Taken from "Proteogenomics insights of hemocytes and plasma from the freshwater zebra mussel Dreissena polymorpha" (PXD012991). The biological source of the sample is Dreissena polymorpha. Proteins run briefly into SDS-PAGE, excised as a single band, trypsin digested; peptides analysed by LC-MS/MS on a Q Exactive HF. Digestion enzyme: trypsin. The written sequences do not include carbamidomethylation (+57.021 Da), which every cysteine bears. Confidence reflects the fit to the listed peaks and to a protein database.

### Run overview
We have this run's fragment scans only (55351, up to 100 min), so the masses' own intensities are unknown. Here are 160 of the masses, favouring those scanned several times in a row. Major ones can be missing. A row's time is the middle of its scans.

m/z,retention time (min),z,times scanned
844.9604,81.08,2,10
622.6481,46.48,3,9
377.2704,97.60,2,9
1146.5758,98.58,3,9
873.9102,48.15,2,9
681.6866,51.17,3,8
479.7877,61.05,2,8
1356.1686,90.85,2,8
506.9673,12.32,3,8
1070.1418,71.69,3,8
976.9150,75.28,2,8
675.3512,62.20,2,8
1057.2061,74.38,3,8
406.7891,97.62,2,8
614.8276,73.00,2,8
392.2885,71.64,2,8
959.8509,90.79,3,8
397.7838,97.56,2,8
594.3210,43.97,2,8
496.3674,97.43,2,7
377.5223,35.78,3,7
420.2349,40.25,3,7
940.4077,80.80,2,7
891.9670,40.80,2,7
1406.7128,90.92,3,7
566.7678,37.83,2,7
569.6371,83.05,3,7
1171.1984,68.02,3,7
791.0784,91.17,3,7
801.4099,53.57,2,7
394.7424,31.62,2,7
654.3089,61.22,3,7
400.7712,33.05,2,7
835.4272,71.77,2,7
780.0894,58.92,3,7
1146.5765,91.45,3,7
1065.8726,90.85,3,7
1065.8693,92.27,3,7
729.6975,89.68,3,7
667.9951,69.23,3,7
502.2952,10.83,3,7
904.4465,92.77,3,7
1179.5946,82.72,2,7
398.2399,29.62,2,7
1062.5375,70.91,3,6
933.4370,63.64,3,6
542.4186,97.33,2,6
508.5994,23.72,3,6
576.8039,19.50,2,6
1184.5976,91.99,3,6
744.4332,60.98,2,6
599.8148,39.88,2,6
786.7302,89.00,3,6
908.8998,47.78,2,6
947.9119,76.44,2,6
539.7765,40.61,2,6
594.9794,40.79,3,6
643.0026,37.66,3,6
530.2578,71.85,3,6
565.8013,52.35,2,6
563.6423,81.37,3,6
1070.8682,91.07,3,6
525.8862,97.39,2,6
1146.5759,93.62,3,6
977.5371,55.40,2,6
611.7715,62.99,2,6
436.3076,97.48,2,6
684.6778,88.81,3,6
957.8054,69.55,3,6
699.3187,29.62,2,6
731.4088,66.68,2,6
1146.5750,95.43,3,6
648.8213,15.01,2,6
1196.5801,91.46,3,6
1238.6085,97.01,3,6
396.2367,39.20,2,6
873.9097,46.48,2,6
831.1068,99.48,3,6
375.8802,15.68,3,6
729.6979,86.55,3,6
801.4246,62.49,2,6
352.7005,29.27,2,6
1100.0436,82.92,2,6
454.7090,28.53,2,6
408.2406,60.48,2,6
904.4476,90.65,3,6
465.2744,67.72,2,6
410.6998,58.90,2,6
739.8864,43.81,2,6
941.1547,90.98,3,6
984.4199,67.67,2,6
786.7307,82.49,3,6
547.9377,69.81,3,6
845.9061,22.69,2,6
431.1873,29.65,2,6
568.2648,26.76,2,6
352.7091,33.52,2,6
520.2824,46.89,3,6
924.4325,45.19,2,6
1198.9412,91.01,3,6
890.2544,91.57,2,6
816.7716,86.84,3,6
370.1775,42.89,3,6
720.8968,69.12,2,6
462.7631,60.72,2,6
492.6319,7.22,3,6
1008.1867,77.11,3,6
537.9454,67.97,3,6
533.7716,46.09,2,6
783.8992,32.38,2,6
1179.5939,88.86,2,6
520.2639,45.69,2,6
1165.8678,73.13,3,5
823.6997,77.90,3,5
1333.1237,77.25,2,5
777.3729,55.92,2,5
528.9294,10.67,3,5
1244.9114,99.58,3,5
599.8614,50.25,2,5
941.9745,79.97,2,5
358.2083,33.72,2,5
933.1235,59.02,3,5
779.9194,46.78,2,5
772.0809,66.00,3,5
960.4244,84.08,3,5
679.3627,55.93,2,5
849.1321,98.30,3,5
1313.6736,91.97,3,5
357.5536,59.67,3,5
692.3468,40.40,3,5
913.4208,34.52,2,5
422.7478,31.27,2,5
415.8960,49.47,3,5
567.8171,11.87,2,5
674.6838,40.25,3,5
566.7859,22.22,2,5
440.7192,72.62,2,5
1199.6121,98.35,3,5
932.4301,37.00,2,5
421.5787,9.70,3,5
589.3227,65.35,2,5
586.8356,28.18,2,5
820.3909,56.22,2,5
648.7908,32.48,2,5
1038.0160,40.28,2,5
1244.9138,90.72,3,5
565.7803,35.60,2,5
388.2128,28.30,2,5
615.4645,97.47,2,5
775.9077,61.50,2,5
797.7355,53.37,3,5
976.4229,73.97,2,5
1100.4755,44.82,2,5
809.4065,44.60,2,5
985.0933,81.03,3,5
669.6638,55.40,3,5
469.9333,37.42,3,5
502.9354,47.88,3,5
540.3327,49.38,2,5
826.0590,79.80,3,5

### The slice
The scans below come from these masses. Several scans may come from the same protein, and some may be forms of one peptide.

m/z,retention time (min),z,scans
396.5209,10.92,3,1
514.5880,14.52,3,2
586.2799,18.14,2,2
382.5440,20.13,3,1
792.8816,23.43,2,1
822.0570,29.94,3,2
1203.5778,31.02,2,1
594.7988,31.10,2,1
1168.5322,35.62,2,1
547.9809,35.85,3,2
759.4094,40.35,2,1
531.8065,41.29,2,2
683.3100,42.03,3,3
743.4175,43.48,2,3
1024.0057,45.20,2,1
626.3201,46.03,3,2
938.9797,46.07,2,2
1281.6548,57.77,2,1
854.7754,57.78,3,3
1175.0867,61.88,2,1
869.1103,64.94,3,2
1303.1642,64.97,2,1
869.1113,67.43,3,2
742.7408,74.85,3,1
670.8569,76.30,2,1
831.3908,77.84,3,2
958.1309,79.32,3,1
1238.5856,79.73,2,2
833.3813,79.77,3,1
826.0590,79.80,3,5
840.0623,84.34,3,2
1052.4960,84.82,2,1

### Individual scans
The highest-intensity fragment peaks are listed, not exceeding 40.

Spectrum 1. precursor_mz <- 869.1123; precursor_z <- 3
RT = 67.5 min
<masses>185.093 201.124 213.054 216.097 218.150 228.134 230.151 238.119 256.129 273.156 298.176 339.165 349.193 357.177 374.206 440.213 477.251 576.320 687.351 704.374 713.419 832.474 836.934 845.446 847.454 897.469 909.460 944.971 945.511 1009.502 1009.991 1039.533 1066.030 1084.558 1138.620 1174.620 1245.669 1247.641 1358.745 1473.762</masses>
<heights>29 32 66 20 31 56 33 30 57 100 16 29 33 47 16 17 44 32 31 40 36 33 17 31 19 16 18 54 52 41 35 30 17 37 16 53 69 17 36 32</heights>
Candidate peptides:
#1 TK[Carbamyl]TTLEAENTDLANDLKQVQMAK (confidence 0.90)
From: Myosin motor domain-containing protein (DPMN_026642, A0A9D4RDQ0)
Peak identities: {"273.156": "b2", "1245.669": "y11", "256.129": "b2-NH3", "228.134": "int. QV", "944.971": "y17²⁺", "1174.620": "y10", "357.177": "b3-NH3", "477.251": "y4", "1009.502": "y18²⁺", "704.374": "y6", "1358.745": "y12", "832.474": "y7", "349.193": "y3", "1473.762": "y13", "201.124": "y2-NH3", "576.320": "y5", "218.150": "y2", "687.351": "y6-NH3", "216.097": "int. NT", "909.460": "y16²⁺", "1066.030": "y19²⁺", "374.206": "b3"}

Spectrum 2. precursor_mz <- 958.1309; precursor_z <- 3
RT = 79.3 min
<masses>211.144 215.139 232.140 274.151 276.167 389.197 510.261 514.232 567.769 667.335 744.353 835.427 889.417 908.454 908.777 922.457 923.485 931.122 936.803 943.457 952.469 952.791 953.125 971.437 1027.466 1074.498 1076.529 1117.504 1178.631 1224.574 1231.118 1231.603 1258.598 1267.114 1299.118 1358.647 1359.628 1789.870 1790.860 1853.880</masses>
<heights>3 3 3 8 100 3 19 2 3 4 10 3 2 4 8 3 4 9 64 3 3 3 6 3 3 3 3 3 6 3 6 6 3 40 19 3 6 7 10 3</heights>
Candidate peptides:
#1 [Gln->pyro-Glu]-QLREM[Oxidation]QNQLQEVLEDLETERDTR (confidence 0.90)
From: Myosin motor domain-containing protein (DPMN_026642, A0A9D4RDQ0)
Peak identities: {"276.167": "y2", "936.803": "precursor-CH4SO³⁺", "1299.118": "b21²⁺", "510.261": "b4", "1790.860": "b15-CH4SO 13C", "274.151": "y4²⁺", "1789.870": "b15-CH4SO", "1359.628": "y11-NH3", "567.769": "y9²⁺", "952.469": "precursor-NH3³⁺", "1117.504": "y9-NH3", "389.197": "y6²⁺", "1027.466": "b8", "1358.647": "y11-H2O", "1853.880": "b15", "889.417": "y7-NH3", "514.232": "b8²⁺"}

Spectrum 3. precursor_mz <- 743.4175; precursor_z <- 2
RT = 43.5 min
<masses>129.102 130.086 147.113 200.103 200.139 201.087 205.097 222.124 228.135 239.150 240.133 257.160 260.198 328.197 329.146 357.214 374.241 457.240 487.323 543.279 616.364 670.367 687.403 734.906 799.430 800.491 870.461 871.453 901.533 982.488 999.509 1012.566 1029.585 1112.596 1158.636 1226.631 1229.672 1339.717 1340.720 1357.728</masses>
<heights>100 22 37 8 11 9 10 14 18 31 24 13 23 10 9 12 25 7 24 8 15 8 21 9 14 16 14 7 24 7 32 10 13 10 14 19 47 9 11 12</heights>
Candidate peptides:
#1 KQAEQTLAELNIK (confidence 0.99)
From: Myosin motor domain-containing protein (DPMN_026642, A0A9D4RDQ0)
Peak identities: {"129.102": "y1-H2O", "1229.672": "y11", "147.113": "y1", "999.509": "b9", "239.150": "b2-H2O", "374.241": "y3", "487.323": "y4", "901.533": "y8", "240.133": "b2-NH3", "260.198": "y2", "130.086": "y1-NH3", "687.403": "y6", "1226.631": "b11", "228.135": "int. LN", "800.491": "y7", "616.364": "y5", "1158.636": "y10", "870.461": "b8", "799.430": "b7", "257.160": "b2", "1029.585": "y9", "1357.728": "y12", "357.214": "y3-NH3", "1340.720": "b12 13C", "200.139": "int. LN-CO", "1012.566": "y9-NH3", "328.197": "b3", "1112.596": "b10", "734.906": "precursor-NH3²⁺", "329.146": "int. QAE", "201.087": "int. AE", "1339.717": "b12", "670.367": "b12²⁺", "200.103": "int. QA", "982.488": "b9-NH3", "457.240": "b4"}

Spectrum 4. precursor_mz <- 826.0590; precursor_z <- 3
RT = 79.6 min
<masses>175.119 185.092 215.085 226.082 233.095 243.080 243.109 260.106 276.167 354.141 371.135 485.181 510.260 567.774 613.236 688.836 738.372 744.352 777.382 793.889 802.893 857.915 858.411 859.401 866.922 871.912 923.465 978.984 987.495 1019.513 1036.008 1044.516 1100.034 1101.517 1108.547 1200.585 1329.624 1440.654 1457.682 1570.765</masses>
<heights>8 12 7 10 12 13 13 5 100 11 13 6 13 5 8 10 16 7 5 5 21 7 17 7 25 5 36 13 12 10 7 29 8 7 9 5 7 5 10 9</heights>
Candidate peptides:
#1 EMQNQLQEVLEDLETERDTR (confidence 0.99)
From: Myosin motor domain-containing protein (DPMN_026642, A0A9D4RDQ0)
Peak identities: {"276.167": "y2", "923.465": "y15²⁺", "1044.516": "y17²⁺", "866.922": "y14²⁺", "802.893": "y13²⁺", "858.411": "y14-NH3²⁺", "738.372": "y12²⁺", "371.135": "b3-H2O", "243.080": "b2-H2O", "510.260": "y8²⁺", "978.984": "y16-NH3²⁺", "243.109": "int. QN", "987.495": "y16²⁺", "233.095": "a2", "1019.513": "y8", "688.836": "y11²⁺", "1108.547": "y18²⁺", "1100.034": "y18-NH3²⁺", "175.119": "y1", "613.236": "b5-H2O", "857.915": "y14-H2O²⁺", "1036.008": "y17-NH3²⁺", "485.181": "b4-H2O", "777.382": "y6", "567.774": "y9²⁺", "260.106": "int. MQ", "793.889": "y13-H2O²⁺"}

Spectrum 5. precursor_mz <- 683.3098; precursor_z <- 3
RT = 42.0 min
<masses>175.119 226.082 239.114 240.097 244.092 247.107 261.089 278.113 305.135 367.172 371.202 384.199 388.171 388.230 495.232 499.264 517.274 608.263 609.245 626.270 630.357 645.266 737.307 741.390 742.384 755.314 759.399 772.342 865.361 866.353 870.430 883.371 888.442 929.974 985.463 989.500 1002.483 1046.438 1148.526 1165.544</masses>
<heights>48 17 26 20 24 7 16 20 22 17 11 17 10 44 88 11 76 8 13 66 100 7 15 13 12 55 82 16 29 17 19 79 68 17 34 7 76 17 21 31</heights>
Candidate peptides:
#1 HTQQMEQYNEELENVR (confidence 0.99)
From: Myosin motor domain-containing protein (DPMN_026642, A0A9D4RDQ0)
Peak identities: {"630.357": "y5", "495.232": "b4", "759.399": "y6", "883.371": "b7", "517.274": "y4", "1002.483": "y8", "888.442": "y7", "626.270": "b5", "755.314": "b6", "175.119": "y1", "388.230": "y3", "985.463": "y8-NH3", "1165.544": "y9", "865.361": "b7-H2O", "239.114": "b2", "244.092": "int. NE", "1148.526": "y9-NH3", "278.113": "int. YN", "870.430": "y7-H2O", "226.082": "int. NE-H2O", "866.353": "b7-NH3", "1046.438": "b8", "367.172": "b3", "261.089": "int. ME", "737.307": "b6-H2O", "609.245": "b5-NH3", "741.390": "y6-H2O", "371.202": "y3-NH3", "499.264": "y4-H2O", "608.263": "b5-H2O", "645.266": "b10²⁺"}

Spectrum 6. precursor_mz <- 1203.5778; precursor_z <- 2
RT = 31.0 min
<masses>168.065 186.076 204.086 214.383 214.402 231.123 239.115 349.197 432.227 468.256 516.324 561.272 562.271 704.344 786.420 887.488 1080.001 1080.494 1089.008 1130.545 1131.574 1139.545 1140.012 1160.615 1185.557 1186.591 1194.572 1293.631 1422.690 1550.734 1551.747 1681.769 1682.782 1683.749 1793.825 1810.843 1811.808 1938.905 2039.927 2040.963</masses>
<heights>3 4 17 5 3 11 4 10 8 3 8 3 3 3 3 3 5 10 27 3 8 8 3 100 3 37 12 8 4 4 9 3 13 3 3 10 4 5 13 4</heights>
Candidate peptides:
#1 TKHTQQMEQYN[Deamidated]EELENVRK (confidence 0.60)
#2 TKHTQQMEQ[Deamidated]YNEELENVRK (confidence 0.35)
From: Myosin motor domain-containing protein (DPMN_026642, A0A9D4RDQ0)
Peak identities (top candidate): {"1089.008": "y17²⁺", "2039.927": "y16", "1682.782": "y13", "1194.572": "precursor-H2O²⁺", "1080.494": "y17-NH3²⁺", "349.197": "b3-H2O", "1810.843": "y14", "1551.747": "y12", "516.324": "y4", "1131.574": "y9", "1080.001": "y17-H2O²⁺", "1938.905": "y15", "1422.690": "y11", "1793.825": "y14-NH3", "1130.545": "b18²⁺", "887.488": "y7", "468.256": "b4"}

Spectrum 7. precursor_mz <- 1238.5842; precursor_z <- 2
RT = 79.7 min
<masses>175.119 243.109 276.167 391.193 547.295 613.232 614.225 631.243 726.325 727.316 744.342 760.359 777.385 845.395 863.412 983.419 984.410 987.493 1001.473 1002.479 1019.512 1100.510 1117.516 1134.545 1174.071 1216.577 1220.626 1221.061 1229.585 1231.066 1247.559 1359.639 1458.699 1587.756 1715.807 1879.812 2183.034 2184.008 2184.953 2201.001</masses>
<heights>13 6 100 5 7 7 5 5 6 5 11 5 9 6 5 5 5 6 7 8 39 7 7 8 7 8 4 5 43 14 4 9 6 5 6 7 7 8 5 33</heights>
Same neutral mass as scan 4, in a different charge state and at about the same time. Shared peaks include scan 4's y1, y2, y6, y8 and y16²⁺.
Candidate peptides:
#1 EMQNQLQEVLEDLETERDTR (confidence 0.99)
From: Myosin motor domain-containing protein (DPMN_026642, A0A9D4RDQ0)
Peak identities: {"276.167": "y2", "1229.585": "precursor-H2O²⁺", "1019.512": "y8", "2201.001": "b18", "175.119": "y1", "1359.639": "y11-NH3", "777.385": "y6", "1002.479": "y8-NH3", "1134.545": "y9", "1117.516": "y9-NH3", "1174.071": "y19²⁺", "1100.510": "b9", "547.295": "y4", "987.493": "y16²⁺", "1458.699": "y12-NH3", "1715.807": "y14-NH3", "243.109": "int. QN", "726.325": "b6-H2O", "1587.756": "y13-NH3", "391.193": "y3", "983.419": "b8-H2O", "984.410": "b8-NH3", "760.359": "y6-NH3", "614.225": "b5-NH3"}

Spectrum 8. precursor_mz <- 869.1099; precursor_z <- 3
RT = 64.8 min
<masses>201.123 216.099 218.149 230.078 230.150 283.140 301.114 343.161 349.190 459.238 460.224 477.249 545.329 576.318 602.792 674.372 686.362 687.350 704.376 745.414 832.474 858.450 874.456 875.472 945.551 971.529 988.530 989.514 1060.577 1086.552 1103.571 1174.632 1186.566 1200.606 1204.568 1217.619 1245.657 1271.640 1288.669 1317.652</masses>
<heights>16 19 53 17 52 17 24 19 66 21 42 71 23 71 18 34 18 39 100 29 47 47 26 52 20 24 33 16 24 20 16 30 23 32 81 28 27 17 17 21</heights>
Candidate peptides: not identified

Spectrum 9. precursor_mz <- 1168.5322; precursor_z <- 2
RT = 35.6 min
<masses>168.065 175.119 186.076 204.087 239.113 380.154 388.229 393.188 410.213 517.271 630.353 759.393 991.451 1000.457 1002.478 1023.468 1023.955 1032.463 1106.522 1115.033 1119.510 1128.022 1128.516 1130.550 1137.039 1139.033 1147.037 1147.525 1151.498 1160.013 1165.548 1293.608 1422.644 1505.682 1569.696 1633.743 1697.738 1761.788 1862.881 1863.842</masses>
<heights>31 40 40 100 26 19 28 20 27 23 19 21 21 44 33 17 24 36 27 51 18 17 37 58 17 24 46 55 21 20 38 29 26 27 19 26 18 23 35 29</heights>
Relative to scan 5, this peptide measures about 288.14 Da heavier. Recurring here: scan 5's y1, y3, y4, y5, y6, y8 and y9.
Candidate peptides:
#1 TK[Carbamyl]HTQQM[Oxidation]EQYNEELENVR (confidence 0.70)
#2 [Carbamyl]-TKHTQQM[Oxidation]EQYNEELENVR (confidence 0.20)
From: Myosin motor domain-containing protein (DPMN_026642, A0A9D4RDQ0)
Peak identities (top candidate): {"1147.525": "y9-H2O", "1000.457": "y16-CH4SO²⁺", "175.119": "y1", "1165.548": "y9", "1032.463": "y16²⁺", "1002.478": "y8", "1293.608": "y10", "388.229": "y3", "410.213": "b3", "1505.682": "y12-CH4SO", "1633.743": "y13-CH4SO", "1422.644": "y11", "1023.955": "y16-NH3²⁺", "517.271": "y4", "1761.788": "y14-CH4SO", "759.393": "y6", "393.188": "b3-NH3", "1160.013": "precursor-NH3²⁺", "630.353": "y5", "1569.696": "y12", "1697.738": "y13", "1023.468": "y16-H2O²⁺"}

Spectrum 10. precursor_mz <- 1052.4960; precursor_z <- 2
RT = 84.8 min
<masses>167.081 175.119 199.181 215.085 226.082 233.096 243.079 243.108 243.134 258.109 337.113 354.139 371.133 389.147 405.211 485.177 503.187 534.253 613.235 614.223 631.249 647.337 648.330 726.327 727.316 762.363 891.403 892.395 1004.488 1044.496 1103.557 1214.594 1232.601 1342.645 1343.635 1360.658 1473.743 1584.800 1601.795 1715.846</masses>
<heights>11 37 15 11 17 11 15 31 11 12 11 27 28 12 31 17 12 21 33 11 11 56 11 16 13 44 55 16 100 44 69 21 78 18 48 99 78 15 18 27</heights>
Compared with scan 7, this peptide measures about 372.18 Da lighter. Recurring here: that scan's y1. Shifted by that mass: scan 7's y6 to 405.211 (y3 here), y8 to 647.337 (y5 here), y9 to 762.363 (y6 here).
Candidate peptides:
#1 EMQNQLQEVLEDLETER (confidence 0.99)
From: Myosin motor domain-containing protein (DPMN_026642, A0A9D4RDQ0)
Peak identities: {"1004.488": "y8", "1360.658": "y11", "1232.601": "y10", "1473.743": "y12", "1103.557": "y9", "647.337": "y5", "891.403": "y7", "1343.635": "y11-NH3", "762.363": "y6", "175.119": "y1", "613.235": "b5-H2O", "405.211": "y3", "243.108": "int. QN", "371.133": "b3-H2O", "1715.846": "y14", "1214.594": "y10-H2O", "534.253": "y4", "1342.645": "b11", "1601.795": "y13", "485.177": "b4-H2O", "726.327": "b6-H2O", "243.079": "b2-H2O", "727.316": "b6-NH3", "389.147": "b3", "258.109": "int. QE", "503.187": "b4", "631.249": "b5", "614.223": "b5-NH3", "243.134": "int. LE", "233.096": "a2"}

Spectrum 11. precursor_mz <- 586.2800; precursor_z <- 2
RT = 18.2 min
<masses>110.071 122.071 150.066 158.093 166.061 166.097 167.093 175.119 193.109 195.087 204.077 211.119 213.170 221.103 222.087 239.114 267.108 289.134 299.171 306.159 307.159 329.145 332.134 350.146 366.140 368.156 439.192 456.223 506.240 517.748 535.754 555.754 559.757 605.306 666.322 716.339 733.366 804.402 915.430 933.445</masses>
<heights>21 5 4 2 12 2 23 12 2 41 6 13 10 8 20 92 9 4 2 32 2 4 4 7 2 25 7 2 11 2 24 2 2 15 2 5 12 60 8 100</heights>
Candidate peptides:
#1 THEAQVAEMR (confidence 0.99)
From: Myosin motor domain-containing protein (DPMN_026642, A0A9D4RDQ0)
Peak identities: {"933.445": "y8", "239.114": "b2", "804.402": "y7", "306.159": "y2", "368.156": "b3", "535.754": "y9²⁺", "110.071": "Imm-H", "605.306": "y5", "211.119": "a2", "733.366": "y6", "175.119": "y1", "506.240": "y4", "267.108": "int. HE", "221.103": "b2-H2O", "915.430": "y8-H2O", "439.192": "b4", "350.146": "b3-H2O", "716.339": "y6-NH3", "289.134": "y2-NH3", "329.145": "int. EAQ", "299.171": "int. AQV", "158.093": "y1-NH3", "666.322": "b6"}

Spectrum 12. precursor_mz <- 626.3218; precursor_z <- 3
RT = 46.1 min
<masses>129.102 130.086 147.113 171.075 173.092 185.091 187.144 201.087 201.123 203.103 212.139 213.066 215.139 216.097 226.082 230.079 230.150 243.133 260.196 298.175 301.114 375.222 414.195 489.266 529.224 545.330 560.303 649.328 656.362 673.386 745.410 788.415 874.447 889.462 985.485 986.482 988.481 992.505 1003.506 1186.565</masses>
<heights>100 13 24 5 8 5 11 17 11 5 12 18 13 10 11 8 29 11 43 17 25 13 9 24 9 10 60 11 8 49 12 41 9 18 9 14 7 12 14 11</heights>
Candidate peptides:
#1 TKTTLEAENTDLANDLK (confidence 0.99)
From: Myosin motor domain-containing protein (DPMN_026642, A0A9D4RDQ0)
Peak identities: {"129.102": "y1-H2O", "560.303": "y5", "673.386": "y6", "260.196": "y2", "788.415": "y7", "230.150": "b2", "301.114": "int. AND", "489.266": "y4", "147.113": "y1", "889.462": "y8", "201.087": "int. EA", "986.482": "y9-NH3", "1003.506": "y9", "130.086": "y1-NH3", "375.222": "y3", "215.139": "int. TL", "745.410": "b7", "212.139": "b2-H2O", "243.133": "int. LE", "187.144": "int. TL-CO", "1186.565": "b11-H2O", "216.097": "int. NT", "545.330": "b5", "414.195": "int. DLAN", "874.447": "b8", "985.485": "y9-H2O", "656.362": "b6-H2O", "230.079": "int. ND", "173.092": "int. EA-CO", "185.091": "int. TT-H2O", "203.103": "int. TT"}

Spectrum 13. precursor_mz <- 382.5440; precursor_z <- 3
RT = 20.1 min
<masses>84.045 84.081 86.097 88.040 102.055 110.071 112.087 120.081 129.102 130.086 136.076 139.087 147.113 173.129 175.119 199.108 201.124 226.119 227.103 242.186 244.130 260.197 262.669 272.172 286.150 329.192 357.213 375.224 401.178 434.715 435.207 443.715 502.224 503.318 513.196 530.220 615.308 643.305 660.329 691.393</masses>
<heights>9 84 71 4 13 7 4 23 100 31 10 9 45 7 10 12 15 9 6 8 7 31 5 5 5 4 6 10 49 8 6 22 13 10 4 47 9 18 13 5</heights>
Candidate peptides:
#1 REDELKDLK (confidence 0.99)
From: Myosin motor domain-containing protein (DPMN_026642, A0A9D4RDQ0)
Peak identities: {"129.102": "y1-H2O", "84.081": "Imm-K-NH3", "86.097": "Imm-L/I", "401.178": "b3", "530.220": "b4", "147.113": "y1", "260.197": "y2", "130.086": "y1-NH3", "443.715": "b7²⁺", "643.305": "b5", "102.055": "Imm-E", "502.224": "a4", "375.224": "y3", "503.318": "y4", "84.045": "Imm-E-H2O", "615.308": "a5", "242.186": "y2-H2O", "434.715": "b7-H2O²⁺", "244.130": "int. KD", "435.207": "b7-NH3²⁺", "357.213": "y3-H2O", "286.150": "b2", "513.196": "b4-NH3", "88.040": "Imm-D", "112.087": "Imm-R-NH3"}

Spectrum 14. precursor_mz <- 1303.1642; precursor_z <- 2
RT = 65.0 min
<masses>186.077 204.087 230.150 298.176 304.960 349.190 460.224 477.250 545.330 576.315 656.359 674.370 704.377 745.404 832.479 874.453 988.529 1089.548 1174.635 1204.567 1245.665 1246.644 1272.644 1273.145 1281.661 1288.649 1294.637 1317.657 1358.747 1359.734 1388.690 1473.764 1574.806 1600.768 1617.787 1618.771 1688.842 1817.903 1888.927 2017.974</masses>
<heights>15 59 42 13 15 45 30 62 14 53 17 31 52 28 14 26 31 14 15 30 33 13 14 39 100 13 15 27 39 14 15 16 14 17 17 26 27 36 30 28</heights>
The same neutral mass as scan 1, at another charge, but 3 min earlier. A modification may sit on another residue here, which would move the fragments between the two sites. Shared peaks include that scan's y3, y4, y5 and y6.
Candidate peptides:
#1 TKTTLEAENTDLANDLK[Carbamyl]QVQMAK (confidence 0.90)
From: Myosin motor domain-containing protein (DPMN_026642, A0A9D4RDQ0)
Peak identities: {"477.250": "y4", "576.315": "y5", "704.377": "y6", "349.190": "y3", "230.150": "b2", "674.370": "b6", "460.224": "y4-NH3", "1204.567": "b11", "745.404": "b7", "1317.657": "b12", "874.453": "b8", "656.359": "b6-H2O", "1388.690": "b13", "1294.637": "precursor-NH3²⁺", "1089.548": "b10", "545.330": "b5", "1288.649": "y11"}

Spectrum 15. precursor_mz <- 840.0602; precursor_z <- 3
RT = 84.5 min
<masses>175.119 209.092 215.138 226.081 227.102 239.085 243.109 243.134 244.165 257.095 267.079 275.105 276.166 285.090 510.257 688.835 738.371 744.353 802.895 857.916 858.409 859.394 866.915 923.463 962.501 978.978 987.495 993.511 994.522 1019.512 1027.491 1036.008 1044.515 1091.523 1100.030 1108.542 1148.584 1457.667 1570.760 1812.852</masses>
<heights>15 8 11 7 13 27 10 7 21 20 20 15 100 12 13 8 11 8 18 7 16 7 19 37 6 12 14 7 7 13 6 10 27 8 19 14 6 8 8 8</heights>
Against scan 4, the neutral mass is about 42.00 Da heavier. Shared peaks include scan 4's y11²⁺, y12²⁺, y13²⁺, y14²⁺, y15²⁺, y16²⁺, y17²⁺ and y18²⁺.
Candidate peptides:
#1 [Acetyl]-EMQNQLQEVLEDLETERDTR (confidence 0.80)
From: Myosin motor domain-containing protein (DPMN_026642, A0A9D4RDQ0), if the peptide is right
Peak identities: {"276.166": "y2", "923.463": "y15²⁺", "1044.515": "y17²⁺", "1100.030": "y18-NH3²⁺", "866.915": "y14²⁺", "802.895": "y13²⁺", "858.409": "y14-NH3²⁺", "275.105": "a2", "175.119": "y1", "987.495": "y16²⁺", "1108.542": "y18²⁺", "510.257": "y8²⁺", "1019.512": "y8", "978.978": "y16-NH3²⁺", "285.090": "b2-H2O", "215.138": "int. LE-CO", "738.371": "y12²⁺", "1036.008": "y17-NH3²⁺", "243.109": "int. QN", "688.835": "y11²⁺", "243.134": "int. LE", "857.916": "y14-H2O²⁺"}

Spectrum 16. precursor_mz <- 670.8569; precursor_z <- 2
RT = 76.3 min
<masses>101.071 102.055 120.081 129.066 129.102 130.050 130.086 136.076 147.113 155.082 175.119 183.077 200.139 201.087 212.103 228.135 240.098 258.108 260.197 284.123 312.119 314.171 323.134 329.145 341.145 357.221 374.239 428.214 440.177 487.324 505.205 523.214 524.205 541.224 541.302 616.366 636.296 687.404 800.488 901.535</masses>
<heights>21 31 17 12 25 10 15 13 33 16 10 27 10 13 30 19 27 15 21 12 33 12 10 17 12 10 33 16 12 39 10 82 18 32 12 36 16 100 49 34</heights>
Relative to scan 3, the neutral mass is about 145.12 Da lighter. Shared peaks include scan 3's y1, y2, y3, y4, y5, y6, y7 and y8. Moved by the same mass: scan 3's b3 to 183.077 (b2 here), b4 to 312.119 (b3 here).
Candidate peptides:
#1 [Gln->pyro-Glu]-QAEQTLAELNIK (confidence 0.99)
From: Myosin motor domain-containing protein (DPMN_026642, A0A9D4RDQ0)
Peak identities: {"687.404": "y6", "523.214": "b5-H2O", "800.488": "y7", "487.324": "y4", "616.366": "y5", "901.535": "y8", "147.113": "y1", "374.239": "y3", "312.119": "b3", "541.224": "b5", "102.055": "Imm-E", "240.098": "int. EQ-H2O", "183.077": "b2", "129.102": "y1-H2O", "260.197": "y2", "101.071": "Imm-Q", "228.135": "int. LN", "329.145": "int. AEQ", "428.214": "int. AELN", "636.296": "b6-H2O", "155.082": "a2", "258.108": "int. EQ", "130.086": "y1-NH3", "201.087": "int. AE", "314.171": "int. LAE", "284.123": "a3", "440.177": "b4", "200.139": "int. LN-CO"}

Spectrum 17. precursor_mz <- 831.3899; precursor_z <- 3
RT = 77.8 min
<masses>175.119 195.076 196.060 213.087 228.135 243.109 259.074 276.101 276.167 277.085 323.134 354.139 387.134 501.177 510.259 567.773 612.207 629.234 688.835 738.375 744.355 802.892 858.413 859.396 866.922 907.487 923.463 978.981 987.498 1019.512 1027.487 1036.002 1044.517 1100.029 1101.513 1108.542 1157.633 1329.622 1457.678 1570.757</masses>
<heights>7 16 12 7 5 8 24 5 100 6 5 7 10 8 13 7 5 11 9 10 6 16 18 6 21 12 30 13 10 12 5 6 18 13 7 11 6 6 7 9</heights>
Relative to scan 4, the neutral mass is about 15.99 Da heavier. Recurring here: that scan's y11²⁺, y12²⁺, y13²⁺, y14²⁺, y15²⁺, y16²⁺, y17²⁺ and y18²⁺.
Candidate peptides:
#1 EM[Oxidation]QNQLQEVLEDLETERDTR (confidence 0.99)
From: Myosin motor domain-containing protein (DPMN_026642, A0A9D4RDQ0)
Peak identities: {"276.167": "y2", "923.463": "y15²⁺", "259.074": "b2-H2O", "866.922": "y14²⁺", "1044.517": "y17²⁺", "858.413": "y14-NH3²⁺", "802.892": "y13²⁺", "1100.029": "y18-NH3²⁺", "978.981": "y16-NH3²⁺", "510.259": "y8²⁺", "1019.512": "y8", "629.234": "b5-H2O", "1108.542": "y18²⁺", "738.375": "y12²⁺", "987.498": "y16²⁺", "387.134": "b3-H2O", "688.835": "y11²⁺", "243.109": "int. QN", "501.177": "b4-H2O", "175.119": "y1", "567.773": "y9²⁺", "213.087": "b2-CH4SO", "277.085": "b2", "1036.002": "y17-NH3²⁺", "276.101": "int. M[Oxidation]Q"}

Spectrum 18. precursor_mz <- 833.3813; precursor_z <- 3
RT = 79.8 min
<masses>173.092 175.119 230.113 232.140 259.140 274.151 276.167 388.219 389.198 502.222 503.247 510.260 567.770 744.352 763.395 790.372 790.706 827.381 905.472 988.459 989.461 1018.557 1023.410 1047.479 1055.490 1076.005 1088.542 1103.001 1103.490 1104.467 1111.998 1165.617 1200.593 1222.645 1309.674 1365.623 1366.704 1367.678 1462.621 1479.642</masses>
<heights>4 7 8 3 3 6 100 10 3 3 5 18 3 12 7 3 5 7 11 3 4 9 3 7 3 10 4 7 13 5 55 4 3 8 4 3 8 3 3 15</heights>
Candidate peptides:
#1 EMQNQLQEVLEDLETERDTR with a sodium ion in place of a proton (+21.982 Da); the site is not settled (confidence 0.40)
From: Myosin motor domain-containing protein (DPMN_026642, A0A9D4RDQ0), if the peptide is right
Peak identities: {"276.167": "y2", "1111.998": "b18²⁺", "510.260": "y8²⁺", "1479.642": "b12", "1103.490": "b18-NH3²⁺", "1103.001": "b18-H2O²⁺", "175.119": "y1", "827.381": "precursor-H2O³⁺", "274.151": "y4²⁺", "790.706": "y19³⁺ 13C", "1104.467": "b9-H2O", "502.222": "int. TERD", "389.198": "y6²⁺", "790.372": "y19³⁺", "1023.410": "b8", "567.770": "y9²⁺", "1462.621": "b12-NH3", "259.140": "y2-NH3"}

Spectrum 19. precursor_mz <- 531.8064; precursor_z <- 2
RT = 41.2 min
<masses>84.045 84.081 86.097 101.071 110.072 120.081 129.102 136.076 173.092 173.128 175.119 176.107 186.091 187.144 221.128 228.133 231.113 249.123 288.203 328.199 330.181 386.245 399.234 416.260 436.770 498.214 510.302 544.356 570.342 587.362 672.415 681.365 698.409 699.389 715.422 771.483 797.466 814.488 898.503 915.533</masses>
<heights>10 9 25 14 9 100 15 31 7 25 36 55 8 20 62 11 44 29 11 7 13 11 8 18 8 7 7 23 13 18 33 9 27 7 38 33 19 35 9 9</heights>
Candidate peptides:
#1 FTVQK[Carbamyl]QLR (confidence 0.90)
From: Myosin motor domain-containing protein (DPMN_026642, A0A9D4RDQ0)
Peak identities: {"120.081": "Imm-F", "221.128": "a2", "231.113": "b2-H2O", "715.422": "y5", "175.119": "y1", "814.488": "y6", "249.123": "b2", "86.097": "Imm-L/I", "797.466": "y6-NH3", "587.362": "y4", "416.260": "y3", "101.071": "Imm-Q", "330.181": "b3-H2O", "228.133": "int. VQ", "288.203": "y2", "84.045": "Imm-Q-NH3", "898.503": "y7-NH3", "915.533": "y7", "399.234": "y3-NH3"}

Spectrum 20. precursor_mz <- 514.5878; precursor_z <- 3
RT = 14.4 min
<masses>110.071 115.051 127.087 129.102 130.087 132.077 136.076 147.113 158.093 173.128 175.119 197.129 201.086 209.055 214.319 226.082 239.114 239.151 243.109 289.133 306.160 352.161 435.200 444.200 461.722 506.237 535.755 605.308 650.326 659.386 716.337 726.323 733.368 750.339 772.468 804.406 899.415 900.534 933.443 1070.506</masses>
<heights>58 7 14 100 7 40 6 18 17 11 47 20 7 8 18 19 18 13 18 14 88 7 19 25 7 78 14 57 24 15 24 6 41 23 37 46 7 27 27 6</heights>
Relative to scan 11, the neutral mass is about 370.20 Da heavier. Shared peaks include scan 11's y1, y2, y4, y5, y6, y7, y8 and y9²⁺.
Candidate peptides:
#1 NQKTHEAQVAEMR (confidence 0.99)
From: Myosin motor domain-containing protein (DPMN_026642, A0A9D4RDQ0)
Peak identities: {"306.160": "y2", "506.237": "y4", "110.071": "Imm-H", "605.308": "y5", "175.119": "y1", "804.406": "y7", "733.368": "y6", "933.443": "y8", "716.337": "y6-NH3", "650.326": "y11²⁺", "226.082": "b2-NH3", "435.200": "y3", "243.109": "b2", "239.114": "int. TH", "158.093": "y1-NH3", "535.755": "y9²⁺", "289.133": "y2-NH3", "201.086": "int. EA", "1070.506": "y9"}

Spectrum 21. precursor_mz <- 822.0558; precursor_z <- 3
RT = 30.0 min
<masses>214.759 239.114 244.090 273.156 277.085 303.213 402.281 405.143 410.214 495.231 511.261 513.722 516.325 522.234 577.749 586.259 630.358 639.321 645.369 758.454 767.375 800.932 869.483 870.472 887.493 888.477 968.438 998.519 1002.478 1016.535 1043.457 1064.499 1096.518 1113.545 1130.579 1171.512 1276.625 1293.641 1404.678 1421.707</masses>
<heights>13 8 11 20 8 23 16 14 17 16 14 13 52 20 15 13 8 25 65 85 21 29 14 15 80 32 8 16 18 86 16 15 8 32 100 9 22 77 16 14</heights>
Candidate peptides:
#1 TK[Carbamyl]HTQQM[Oxidation]EQYNEELENVRK (confidence 0.75)
#2 [Carbamyl]-TKHTQQM[Oxidation]EQYNEELENVRK (confidence 0.15)
From: Myosin motor domain-containing protein (DPMN_026642, A0A9D4RDQ0)
Peak identities (top candidate): {"1130.579": "y9", "1016.535": "y8", "758.454": "y6", "887.493": "y7", "1293.641": "y10", "645.369": "y5", "516.325": "y4", "1113.545": "y9-NH3", "639.321": "b5", "303.213": "y2", "1276.625": "y10-NH3", "767.375": "b6", "522.234": "b8²⁺", "273.156": "b2", "410.214": "b3", "495.231": "int. HTQQ", "402.281": "y3", "998.519": "y8-H2O", "1404.678": "y11-NH3", "1043.457": "b8", "870.472": "y7-NH3", "577.749": "b9-NH3²⁺", "405.143": "int. QM[Oxidation]E", "511.261": "b4", "869.483": "y7-H2O", "1421.707": "y11", "586.259": "b9²⁺", "513.722": "b8-NH3²⁺", "244.090": "int. NE", "1171.512": "b9", "239.114": "int. HT", "277.085": "int. M[Oxidation]E", "968.438": "y15-H2O²⁺"}

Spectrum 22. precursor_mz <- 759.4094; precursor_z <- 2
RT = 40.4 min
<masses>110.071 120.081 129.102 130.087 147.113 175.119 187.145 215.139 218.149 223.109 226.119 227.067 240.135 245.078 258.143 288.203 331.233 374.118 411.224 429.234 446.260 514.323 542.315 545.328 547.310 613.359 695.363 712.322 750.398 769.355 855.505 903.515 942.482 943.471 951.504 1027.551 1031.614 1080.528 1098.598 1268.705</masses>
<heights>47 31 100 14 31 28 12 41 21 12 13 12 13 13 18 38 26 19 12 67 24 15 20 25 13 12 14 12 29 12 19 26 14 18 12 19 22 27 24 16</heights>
Candidate peptides:
#1 EDELKDLKGTIEK (confidence 0.99)
From: Myosin motor domain-containing protein (DPMN_026642, A0A9D4RDQ0)
Peak identities: {"129.102": "y1-H2O", "147.113": "y1", "750.398": "precursor-H2O²⁺", "903.515": "y8", "1031.614": "y9", "374.118": "b3", "258.143": "y2-H2O", "130.087": "y1-NH3", "547.310": "y5", "245.078": "b2", "227.067": "b2-H2O", "712.322": "b6-H2O"}

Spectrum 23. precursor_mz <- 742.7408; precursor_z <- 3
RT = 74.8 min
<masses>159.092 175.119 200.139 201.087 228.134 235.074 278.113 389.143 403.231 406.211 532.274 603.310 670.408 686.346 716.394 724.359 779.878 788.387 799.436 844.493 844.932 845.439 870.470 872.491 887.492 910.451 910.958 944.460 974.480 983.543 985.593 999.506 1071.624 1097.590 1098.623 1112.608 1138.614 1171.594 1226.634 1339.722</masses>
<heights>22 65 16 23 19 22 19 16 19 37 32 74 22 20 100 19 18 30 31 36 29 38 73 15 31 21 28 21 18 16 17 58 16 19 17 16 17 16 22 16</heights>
Relative to scan 3, this peptide measures about 740.38 Da heavier. The peaks in common include scan 3's b7, b8, b9, b10, b11 and b12. Shifted by that mass: scan 3's y1 to 887.492 (y7 here).
Candidate peptides:
#1 KQAEQTLAELNIK[Carbamyl]LAEIDR (confidence 0.90)
From: Myosin motor domain-containing protein (DPMN_026642, A0A9D4RDQ0)
Peak identities: {"716.394": "y6", "603.310": "y5", "870.470": "b8", "175.119": "y1", "999.506": "b9", "532.274": "y4", "887.492": "y7", "799.436": "b7", "201.087": "int. AE", "1226.634": "b11", "686.346": "b6", "228.134": "int. LN", "403.231": "y3", "1097.590": "y9-NH3", "983.543": "y8-NH3", "200.139": "int. LN-CO", "1339.722": "b12", "1112.608": "b10"}

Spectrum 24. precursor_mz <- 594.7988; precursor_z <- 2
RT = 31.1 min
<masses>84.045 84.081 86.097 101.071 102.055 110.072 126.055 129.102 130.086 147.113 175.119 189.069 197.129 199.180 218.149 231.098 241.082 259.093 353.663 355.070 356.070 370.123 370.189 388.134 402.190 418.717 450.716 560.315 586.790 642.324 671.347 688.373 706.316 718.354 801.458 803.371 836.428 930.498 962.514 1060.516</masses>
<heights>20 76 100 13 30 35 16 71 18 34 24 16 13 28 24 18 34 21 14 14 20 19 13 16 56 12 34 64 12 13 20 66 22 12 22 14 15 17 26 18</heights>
Candidate peptides:
#1 EEEIQGSLQR (confidence 0.99)
From: Myosin motor domain-containing protein (DPMN_026642, A0A9D4RDQ0)
Peak identities: {"86.097": "Imm-L/I", "688.373": "y6", "560.315": "y5", "241.082": "b2-H2O", "102.055": "a1", "175.119": "y1", "801.458": "y7", "259.093": "b2", "671.347": "y6-NH3", "84.045": "Imm-E-H2O", "370.123": "b3-H2O", "231.098": "a2", "930.498": "y8", "388.134": "b3", "101.071": "Imm-Q"}

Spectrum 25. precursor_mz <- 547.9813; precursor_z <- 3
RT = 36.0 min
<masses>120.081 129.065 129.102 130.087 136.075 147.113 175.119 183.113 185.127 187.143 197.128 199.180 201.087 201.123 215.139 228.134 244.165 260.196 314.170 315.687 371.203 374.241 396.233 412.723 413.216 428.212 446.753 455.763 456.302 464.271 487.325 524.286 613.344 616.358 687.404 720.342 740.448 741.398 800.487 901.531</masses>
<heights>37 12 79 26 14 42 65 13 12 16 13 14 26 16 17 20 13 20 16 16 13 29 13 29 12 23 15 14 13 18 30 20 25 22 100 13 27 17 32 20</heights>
Relative to scan 3, the neutral mass is about 156.10 Da heavier. Shared peaks include that scan's y1, y2, y3, y4, y5, y6, y7 and y8. Shifted by that mass: scan 3's b4 to 613.344 (b5 here).
Candidate peptides:
#1 RKQAEQTLAELNIK (confidence 0.99)
From: Myosin motor domain-containing protein (DPMN_026642, A0A9D4RDQ0)
Peak identities: {"687.404": "y6", "129.102": "y1-H2O", "147.113": "y1", "800.487": "y7", "487.325": "y4", "374.241": "y3", "412.723": "b7-H2O²⁺", "130.087": "y1-NH3", "201.087": "int. AE", "613.344": "b5", "428.212": "int. AELN", "616.358": "y5", "901.531": "y8", "260.196": "y2", "228.134": "int. LN", "215.139": "int. TL", "741.398": "b6", "314.170": "int. LAE", "187.143": "int. TL-CO", "244.165": "y4²⁺", "396.233": "b3-NH3", "371.203": "b6²⁺", "197.128": "int. TL-H2O", "413.216": "b7-NH3²⁺", "185.127": "int. LA"}

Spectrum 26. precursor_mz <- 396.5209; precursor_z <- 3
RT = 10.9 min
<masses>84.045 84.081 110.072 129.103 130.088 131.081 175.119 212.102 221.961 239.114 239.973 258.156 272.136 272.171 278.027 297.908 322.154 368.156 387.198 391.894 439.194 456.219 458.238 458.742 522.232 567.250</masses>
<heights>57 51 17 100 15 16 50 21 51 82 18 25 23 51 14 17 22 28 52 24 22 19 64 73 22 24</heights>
Against scan 11, this peptide measures about 16.00 Da heavier. Shared peaks include scan 11's b2, b3, b4 and y1. Moved by the same mass: that scan's y2 to 322.154, y4 to 522.232.
Candidate peptides:
#1 THEAQVAEM[Oxidation]R (confidence 0.99)
From: Myosin motor domain-containing protein (DPMN_026642, A0A9D4RDQ0)
Peak identities: {"239.114": "b2", "458.238": "y4-CH4SO", "84.045": "Imm-E-H2O", "387.198": "y3-CH4SO", "175.119": "y1", "368.156": "b3", "258.156": "y2-CH4SO", "567.250": "b5", "322.154": "y2", "522.232": "y4", "439.194": "b4", "110.072": "Imm-H"}

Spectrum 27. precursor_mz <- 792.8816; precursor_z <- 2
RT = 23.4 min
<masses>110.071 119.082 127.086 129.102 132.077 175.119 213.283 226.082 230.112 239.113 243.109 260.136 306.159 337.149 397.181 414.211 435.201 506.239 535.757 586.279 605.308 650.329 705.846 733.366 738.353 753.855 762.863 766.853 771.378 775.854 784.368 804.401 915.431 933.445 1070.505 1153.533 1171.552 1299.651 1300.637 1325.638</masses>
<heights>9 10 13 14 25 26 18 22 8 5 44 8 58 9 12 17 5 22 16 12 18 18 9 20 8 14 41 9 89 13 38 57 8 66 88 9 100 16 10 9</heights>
Relative to scan 20, this peptide measures about 43.01 Da heavier. Recurring here: scan 20's y3, y4, y5, y6, y7, y8, y9 and y9²⁺.
Candidate peptides:
#1 NQK[Carbamyl]THEAQVAEMR (confidence 0.90)
From: Myosin motor domain-containing protein (DPMN_026642, A0A9D4RDQ0)
Peak identities: {"1171.552": "y10", "1070.505": "y9", "933.445": "y8", "306.159": "y2", "804.401": "y7", "243.109": "b2", "784.368": "precursor-NH3²⁺", "175.119": "y1", "226.082": "b2-NH3", "506.239": "y4", "733.366": "y6", "605.308": "y5", "414.211": "b3", "535.757": "y9²⁺", "586.279": "y10²⁺", "397.181": "b3-NH3", "1153.533": "y10-H2O", "1325.638": "y11-NH3", "110.071": "Imm-H", "915.431": "y8-H2O", "239.113": "int. TH", "435.201": "y3"}

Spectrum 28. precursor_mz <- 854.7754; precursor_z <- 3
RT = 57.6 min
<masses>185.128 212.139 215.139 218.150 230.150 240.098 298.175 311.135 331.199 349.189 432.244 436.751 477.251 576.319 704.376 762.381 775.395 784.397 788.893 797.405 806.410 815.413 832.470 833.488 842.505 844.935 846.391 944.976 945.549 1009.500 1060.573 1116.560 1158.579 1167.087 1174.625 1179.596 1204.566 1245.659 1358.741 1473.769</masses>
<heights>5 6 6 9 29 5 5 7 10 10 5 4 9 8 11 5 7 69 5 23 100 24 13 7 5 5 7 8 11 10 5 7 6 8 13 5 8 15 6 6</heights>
Compared with scan 14, the neutral mass is about 43.01 Da lighter. Recurring here: scan 14's b2, b11, y3, y4, y5 and y6. Shifted by that mass: scan 14's y11 to 1245.659.
Candidate peptides:
#1 TKTTLEAENTDLANDLKQVQMAK (confidence 0.99)
From: Myosin motor domain-containing protein (DPMN_026642, A0A9D4RDQ0)
Peak identities: {"230.150": "b2", "1245.659": "y11", "1174.625": "y10", "832.470": "y7", "945.549": "y8", "704.376": "y6", "1009.500": "y18²⁺", "349.189": "y3", "331.199": "b3", "477.251": "y4", "218.150": "y2", "1204.566": "b11", "1167.087": "y21²⁺", "944.976": "y17²⁺", "576.319": "y5", "1116.560": "y20²⁺", "1158.579": "y21-NH3²⁺", "212.139": "b2-H2O", "1473.769": "y13", "215.139": "int. TL", "1358.741": "y12", "1060.573": "y9", "185.128": "int. LA", "432.244": "b4", "844.935": "y15²⁺"}

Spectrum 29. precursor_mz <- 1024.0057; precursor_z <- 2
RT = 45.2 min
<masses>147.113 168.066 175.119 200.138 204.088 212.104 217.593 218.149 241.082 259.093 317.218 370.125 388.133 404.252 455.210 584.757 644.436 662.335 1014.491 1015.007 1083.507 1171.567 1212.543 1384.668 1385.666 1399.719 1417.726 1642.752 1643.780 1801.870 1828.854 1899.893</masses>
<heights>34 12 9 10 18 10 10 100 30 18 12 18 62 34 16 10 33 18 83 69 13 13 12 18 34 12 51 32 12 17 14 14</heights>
Candidate peptides:
#1 EEEIQGSLQRVDEESVAK at M+1 (confidence 0.99)
From: Myosin motor domain-containing protein (DPMN_026642, A0A9D4RDQ0)
Peak identities: {"218.149": "y2", "388.133": "b3", "1417.726": "y13", "147.113": "y1", "404.252": "y4", "1385.666": "b12 13C", "1642.752": "b14", "241.082": "b2-H2O", "370.125": "b3-H2O", "1384.668": "b12", "662.335": "y6", "259.093": "b2", "1828.854": "b16", "1899.893": "b17", "1399.719": "y13-H2O", "317.218": "y3", "200.138": "y2-H2O"}

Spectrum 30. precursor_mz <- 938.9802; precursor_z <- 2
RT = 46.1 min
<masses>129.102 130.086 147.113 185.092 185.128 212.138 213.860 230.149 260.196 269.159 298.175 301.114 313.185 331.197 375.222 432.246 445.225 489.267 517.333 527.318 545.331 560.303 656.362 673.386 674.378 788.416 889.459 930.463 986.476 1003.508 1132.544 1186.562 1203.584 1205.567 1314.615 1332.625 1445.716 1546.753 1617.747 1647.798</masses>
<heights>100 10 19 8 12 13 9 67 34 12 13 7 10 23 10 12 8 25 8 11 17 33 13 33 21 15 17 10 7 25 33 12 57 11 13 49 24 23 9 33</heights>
Same neutral mass as scan 12, in a different charge state and at about the same time. The peaks in common include that scan's y2, y3, y4, y5, y6, y7, y8 and y9.
Candidate peptides:
#1 TKTTLEAENTDLANDLK (confidence 0.99)
From: Myosin motor domain-containing protein (DPMN_026642, A0A9D4RDQ0)
Peak identities: {"129.102": "y1-H2O", "230.149": "b2", "1203.584": "y11", "1332.625": "y12", "260.196": "y2", "1132.544": "y10", "673.386": "y6", "560.303": "y5", "1647.798": "y15", "489.267": "y4", "1003.508": "y9", "1445.716": "y13", "1546.753": "y14", "331.197": "b3", "674.378": "b6", "147.113": "y1", "889.459": "y8", "545.331": "b5", "788.416": "y7", "212.138": "b2-H2O", "1314.615": "y12-H2O", "656.362": "b6-H2O", "185.128": "int. LA", "1186.562": "b11-H2O", "432.246": "b4", "527.318": "b5-H2O", "375.222": "y3", "313.185": "b3-H2O", "930.463": "precursor-NH3²⁺", "130.086": "y1-NH3", "1617.747": "b15", "445.225": "int. TTLE", "517.333": "a5", "301.114": "int. AND", "986.476": "y9-NH3"}

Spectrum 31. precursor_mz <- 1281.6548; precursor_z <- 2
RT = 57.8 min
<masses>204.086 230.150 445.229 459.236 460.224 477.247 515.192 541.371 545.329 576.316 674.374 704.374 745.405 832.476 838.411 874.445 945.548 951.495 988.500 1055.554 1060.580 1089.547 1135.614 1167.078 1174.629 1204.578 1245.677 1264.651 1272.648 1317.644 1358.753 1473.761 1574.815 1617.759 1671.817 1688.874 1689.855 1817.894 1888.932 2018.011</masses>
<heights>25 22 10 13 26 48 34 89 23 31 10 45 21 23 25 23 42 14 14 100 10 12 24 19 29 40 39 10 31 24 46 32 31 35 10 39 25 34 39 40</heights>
The same neutral mass as scan 28, at another charge and at about the same time. The peaks in common include scan 28's y7, y8, y9, y10, y11, y12, y13 and y21²⁺.
Candidate peptides:
#1 TKTTLEAENTDLANDLKQVQMAK (confidence 0.99)
From: Myosin motor domain-containing protein (DPMN_026642, A0A9D4RDQ0)
Peak identities: {"477.247": "y4", "1358.753": "y12", "704.374": "y6", "945.548": "y8", "2018.011": "y18", "1204.578": "b11", "1688.874": "y15", "1245.677": "y11", "1888.932": "y17", "1617.759": "b15", "1817.894": "y16", "1473.761": "y13", "576.316": "y5", "1574.815": "y14", "1272.648": "precursor-H2O²⁺", "1174.629": "y10", "460.224": "y4-NH3", "1317.644": "b12", "874.445": "b8", "832.476": "y7", "545.329": "b5", "230.150": "b2", "745.405": "b7", "1167.078": "y21²⁺", "988.500": "b9", "459.236": "y4-H2O", "1089.547": "b10", "674.374": "b6", "445.229": "int. TTLE", "1060.580": "y9", "1671.817": "y15-NH3"}

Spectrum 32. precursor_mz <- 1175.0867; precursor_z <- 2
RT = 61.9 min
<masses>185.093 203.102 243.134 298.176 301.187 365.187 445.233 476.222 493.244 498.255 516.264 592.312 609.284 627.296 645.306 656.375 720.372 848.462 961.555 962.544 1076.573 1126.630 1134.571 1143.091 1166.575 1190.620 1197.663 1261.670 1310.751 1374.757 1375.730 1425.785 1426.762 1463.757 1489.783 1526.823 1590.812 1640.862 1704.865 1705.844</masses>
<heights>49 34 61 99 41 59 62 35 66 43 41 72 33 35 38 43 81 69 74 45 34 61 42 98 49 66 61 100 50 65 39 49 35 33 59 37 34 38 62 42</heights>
Candidate peptides:
#1 TTLEAENTDLANDLKQVQM[Oxidation]AK (confidence 0.99)
From: Myosin motor domain-containing protein (DPMN_026642, A0A9D4RDQ0)
Peak identities: {"1261.670": "y11", "298.176": "b3-H2O", "1143.091": "precursor-CH4SO²⁺", "720.372": "y6", "961.555": "y8", "592.312": "y5", "848.462": "y7", "1190.620": "y10", "493.244": "y4", "1374.757": "y12", "1704.865": "y15", "445.233": "b4", "1197.663": "y11-CH4SO", "243.134": "int. LE", "365.187": "y3", "1489.783": "y13", "1310.751": "y12-CH4SO", "185.093": "b2-H2O", "1166.575": "precursor-NH3²⁺", "656.375": "y6-CH4SO", "498.255": "b5-H2O", "516.264": "b5", "301.187": "y3-CH4SO", "1640.862": "y15-CH4SO", "645.306": "b6", "1526.823": "y14-CH4SO", "476.222": "y4-NH3", "627.296": "b6-H2O", "1076.573": "y9", "203.102": "b2", "1590.812": "y14"}

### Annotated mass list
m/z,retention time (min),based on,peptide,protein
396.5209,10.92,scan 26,THEAQVAEM[Oxidation]R,Myosin motor domain-containing protein (A0A9D4RDQ0)
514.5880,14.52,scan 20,NQKTHEAQVAEMR,Myosin motor domain-containing protein (A0A9D4RDQ0)
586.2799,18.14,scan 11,THEAQVAEMR,Myosin motor domain-containing protein (A0A9D4RDQ0)
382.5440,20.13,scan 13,REDELKDLK,Myosin motor domain-containing protein (A0A9D4RDQ0)
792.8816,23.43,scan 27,NQK[Carbamyl]THEAQVAEMR,Myosin motor domain-containing protein (A0A9D4RDQ0)
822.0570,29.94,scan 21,TK[Carbamyl]HTQQM[Oxidation]EQYNEELENVRK (site uncertain),Myosin motor domain-containing protein (A0A9D4RDQ0)
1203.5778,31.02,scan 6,TKHTQQMEQYN[Deamidated]EELENVRK (site uncertain),Myosin motor domain-containing protein (A0A9D4RDQ0)
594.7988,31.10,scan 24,EEEIQGSLQR,Myosin motor domain-containing protein (A0A9D4RDQ0)
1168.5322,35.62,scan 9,TK[Carbamyl]HTQQM[Oxidation]EQYNEELENVR (site uncertain),Myosin motor domain-containing protein (A0A9D4RDQ0)
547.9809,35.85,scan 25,RKQAEQTLAELNIK,Myosin motor domain-containing protein (A0A9D4RDQ0)
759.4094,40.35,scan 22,EDELKDLKGTIEK,Myosin motor domain-containing protein (A0A9D4RDQ0)
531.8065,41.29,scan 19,FTVQK[Carbamyl]QLR,Myosin motor domain-containing protein (A0A9D4RDQ0)
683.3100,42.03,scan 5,HTQQMEQYNEELENVR,Myosin motor domain-containing protein (A0A9D4RDQ0)
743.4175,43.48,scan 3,KQAEQTLAELNIK,Myosin motor domain-containing protein (A0A9D4RDQ0)
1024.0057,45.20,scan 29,EEEIQGSLQRVDEESVAK at M+1,Myosin motor domain-containing protein (A0A9D4RDQ0)
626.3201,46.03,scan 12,TKTTLEAENTDLANDLK,Myosin motor domain-containing protein (A0A9D4RDQ0)
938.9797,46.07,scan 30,TKTTLEAENTDLANDLK,Myosin motor domain-containing protein (A0A9D4RDQ0)
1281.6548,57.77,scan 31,TKTTLEAENTDLANDLKQVQMAK,Myosin motor domain-containing protein (A0A9D4RDQ0)
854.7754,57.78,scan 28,TKTTLEAENTDLANDLKQVQMAK,Myosin motor domain-containing protein (A0A9D4RDQ0)
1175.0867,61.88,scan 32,TTLEAENTDLANDLKQVQM[Oxidation]AK,Myosin motor domain-containing protein (A0A9D4RDQ0)
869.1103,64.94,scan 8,unlabelled,-
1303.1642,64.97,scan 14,TKTTLEAENTDLANDLK[Carbamyl]QVQMAK,Myosin motor domain-containing protein (A0A9D4RDQ0)
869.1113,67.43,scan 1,TK[Carbamyl]TTLEAENTDLANDLKQVQMAK,Myosin motor domain-containing protein (A0A9D4RDQ0)
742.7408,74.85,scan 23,KQAEQTLAELNIK[Carbamyl]LAEIDR,Myosin motor domain-containing protein (A0A9D4RDQ0)
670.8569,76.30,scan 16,[Gln->pyro-Glu]-QAEQTLAELNIK,Myosin motor domain-containing protein (A0A9D4RDQ0)
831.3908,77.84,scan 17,EM[Oxidation]QNQLQEVLEDLETERDTR,Myosin motor domain-containing protein (A0A9D4RDQ0)
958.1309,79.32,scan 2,[Gln->pyro-Glu]-QLREM[Oxidation]QNQLQEVLEDLETERDTR,Myosin motor domain-containing protein (A0A9D4RDQ0)
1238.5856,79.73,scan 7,EMQNQLQEVLEDLETERDTR,Myosin motor domain-containing protein (A0A9D4RDQ0)
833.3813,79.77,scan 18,"EMQNQLQEVLEDLETERDTR and a sodium ion in place of a proton (+21.982 Da), position not fixed by the fragments (only a guess)","Myosin motor domain-containing protein (A0A9D4RDQ0), if the peptide is right"
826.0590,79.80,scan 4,EMQNQLQEVLEDLETERDTR,Myosin motor domain-containing protein (A0A9D4RDQ0)
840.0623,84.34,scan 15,[Acetyl]-EMQNQLQEVLEDLETERDTR (uncertain),"Myosin motor domain-containing protein (A0A9D4RDQ0), if the peptide is right"
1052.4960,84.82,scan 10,EMQNQLQEVLEDLETER,Myosin motor domain-containing protein (A0A9D4RDQ0)

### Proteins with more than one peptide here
- Scans 1, 2, 3, 4, 5, 6, 7, 9, 10, 11, 12, 13, 14, 16, 17, 19, 20, 21, 22, 23, 24, 25, 26, 27, 28, 29, 30, 31 and 32: 20 peptides of Myosin motor domain-containing protein (DPMN_026642, A0A9D4RDQ0). These scans cover residues 982-1027, 1065-1110, 1118-1140 and 1147-1166 of its 1856 residues. Scans 15 and 18 may belong here too.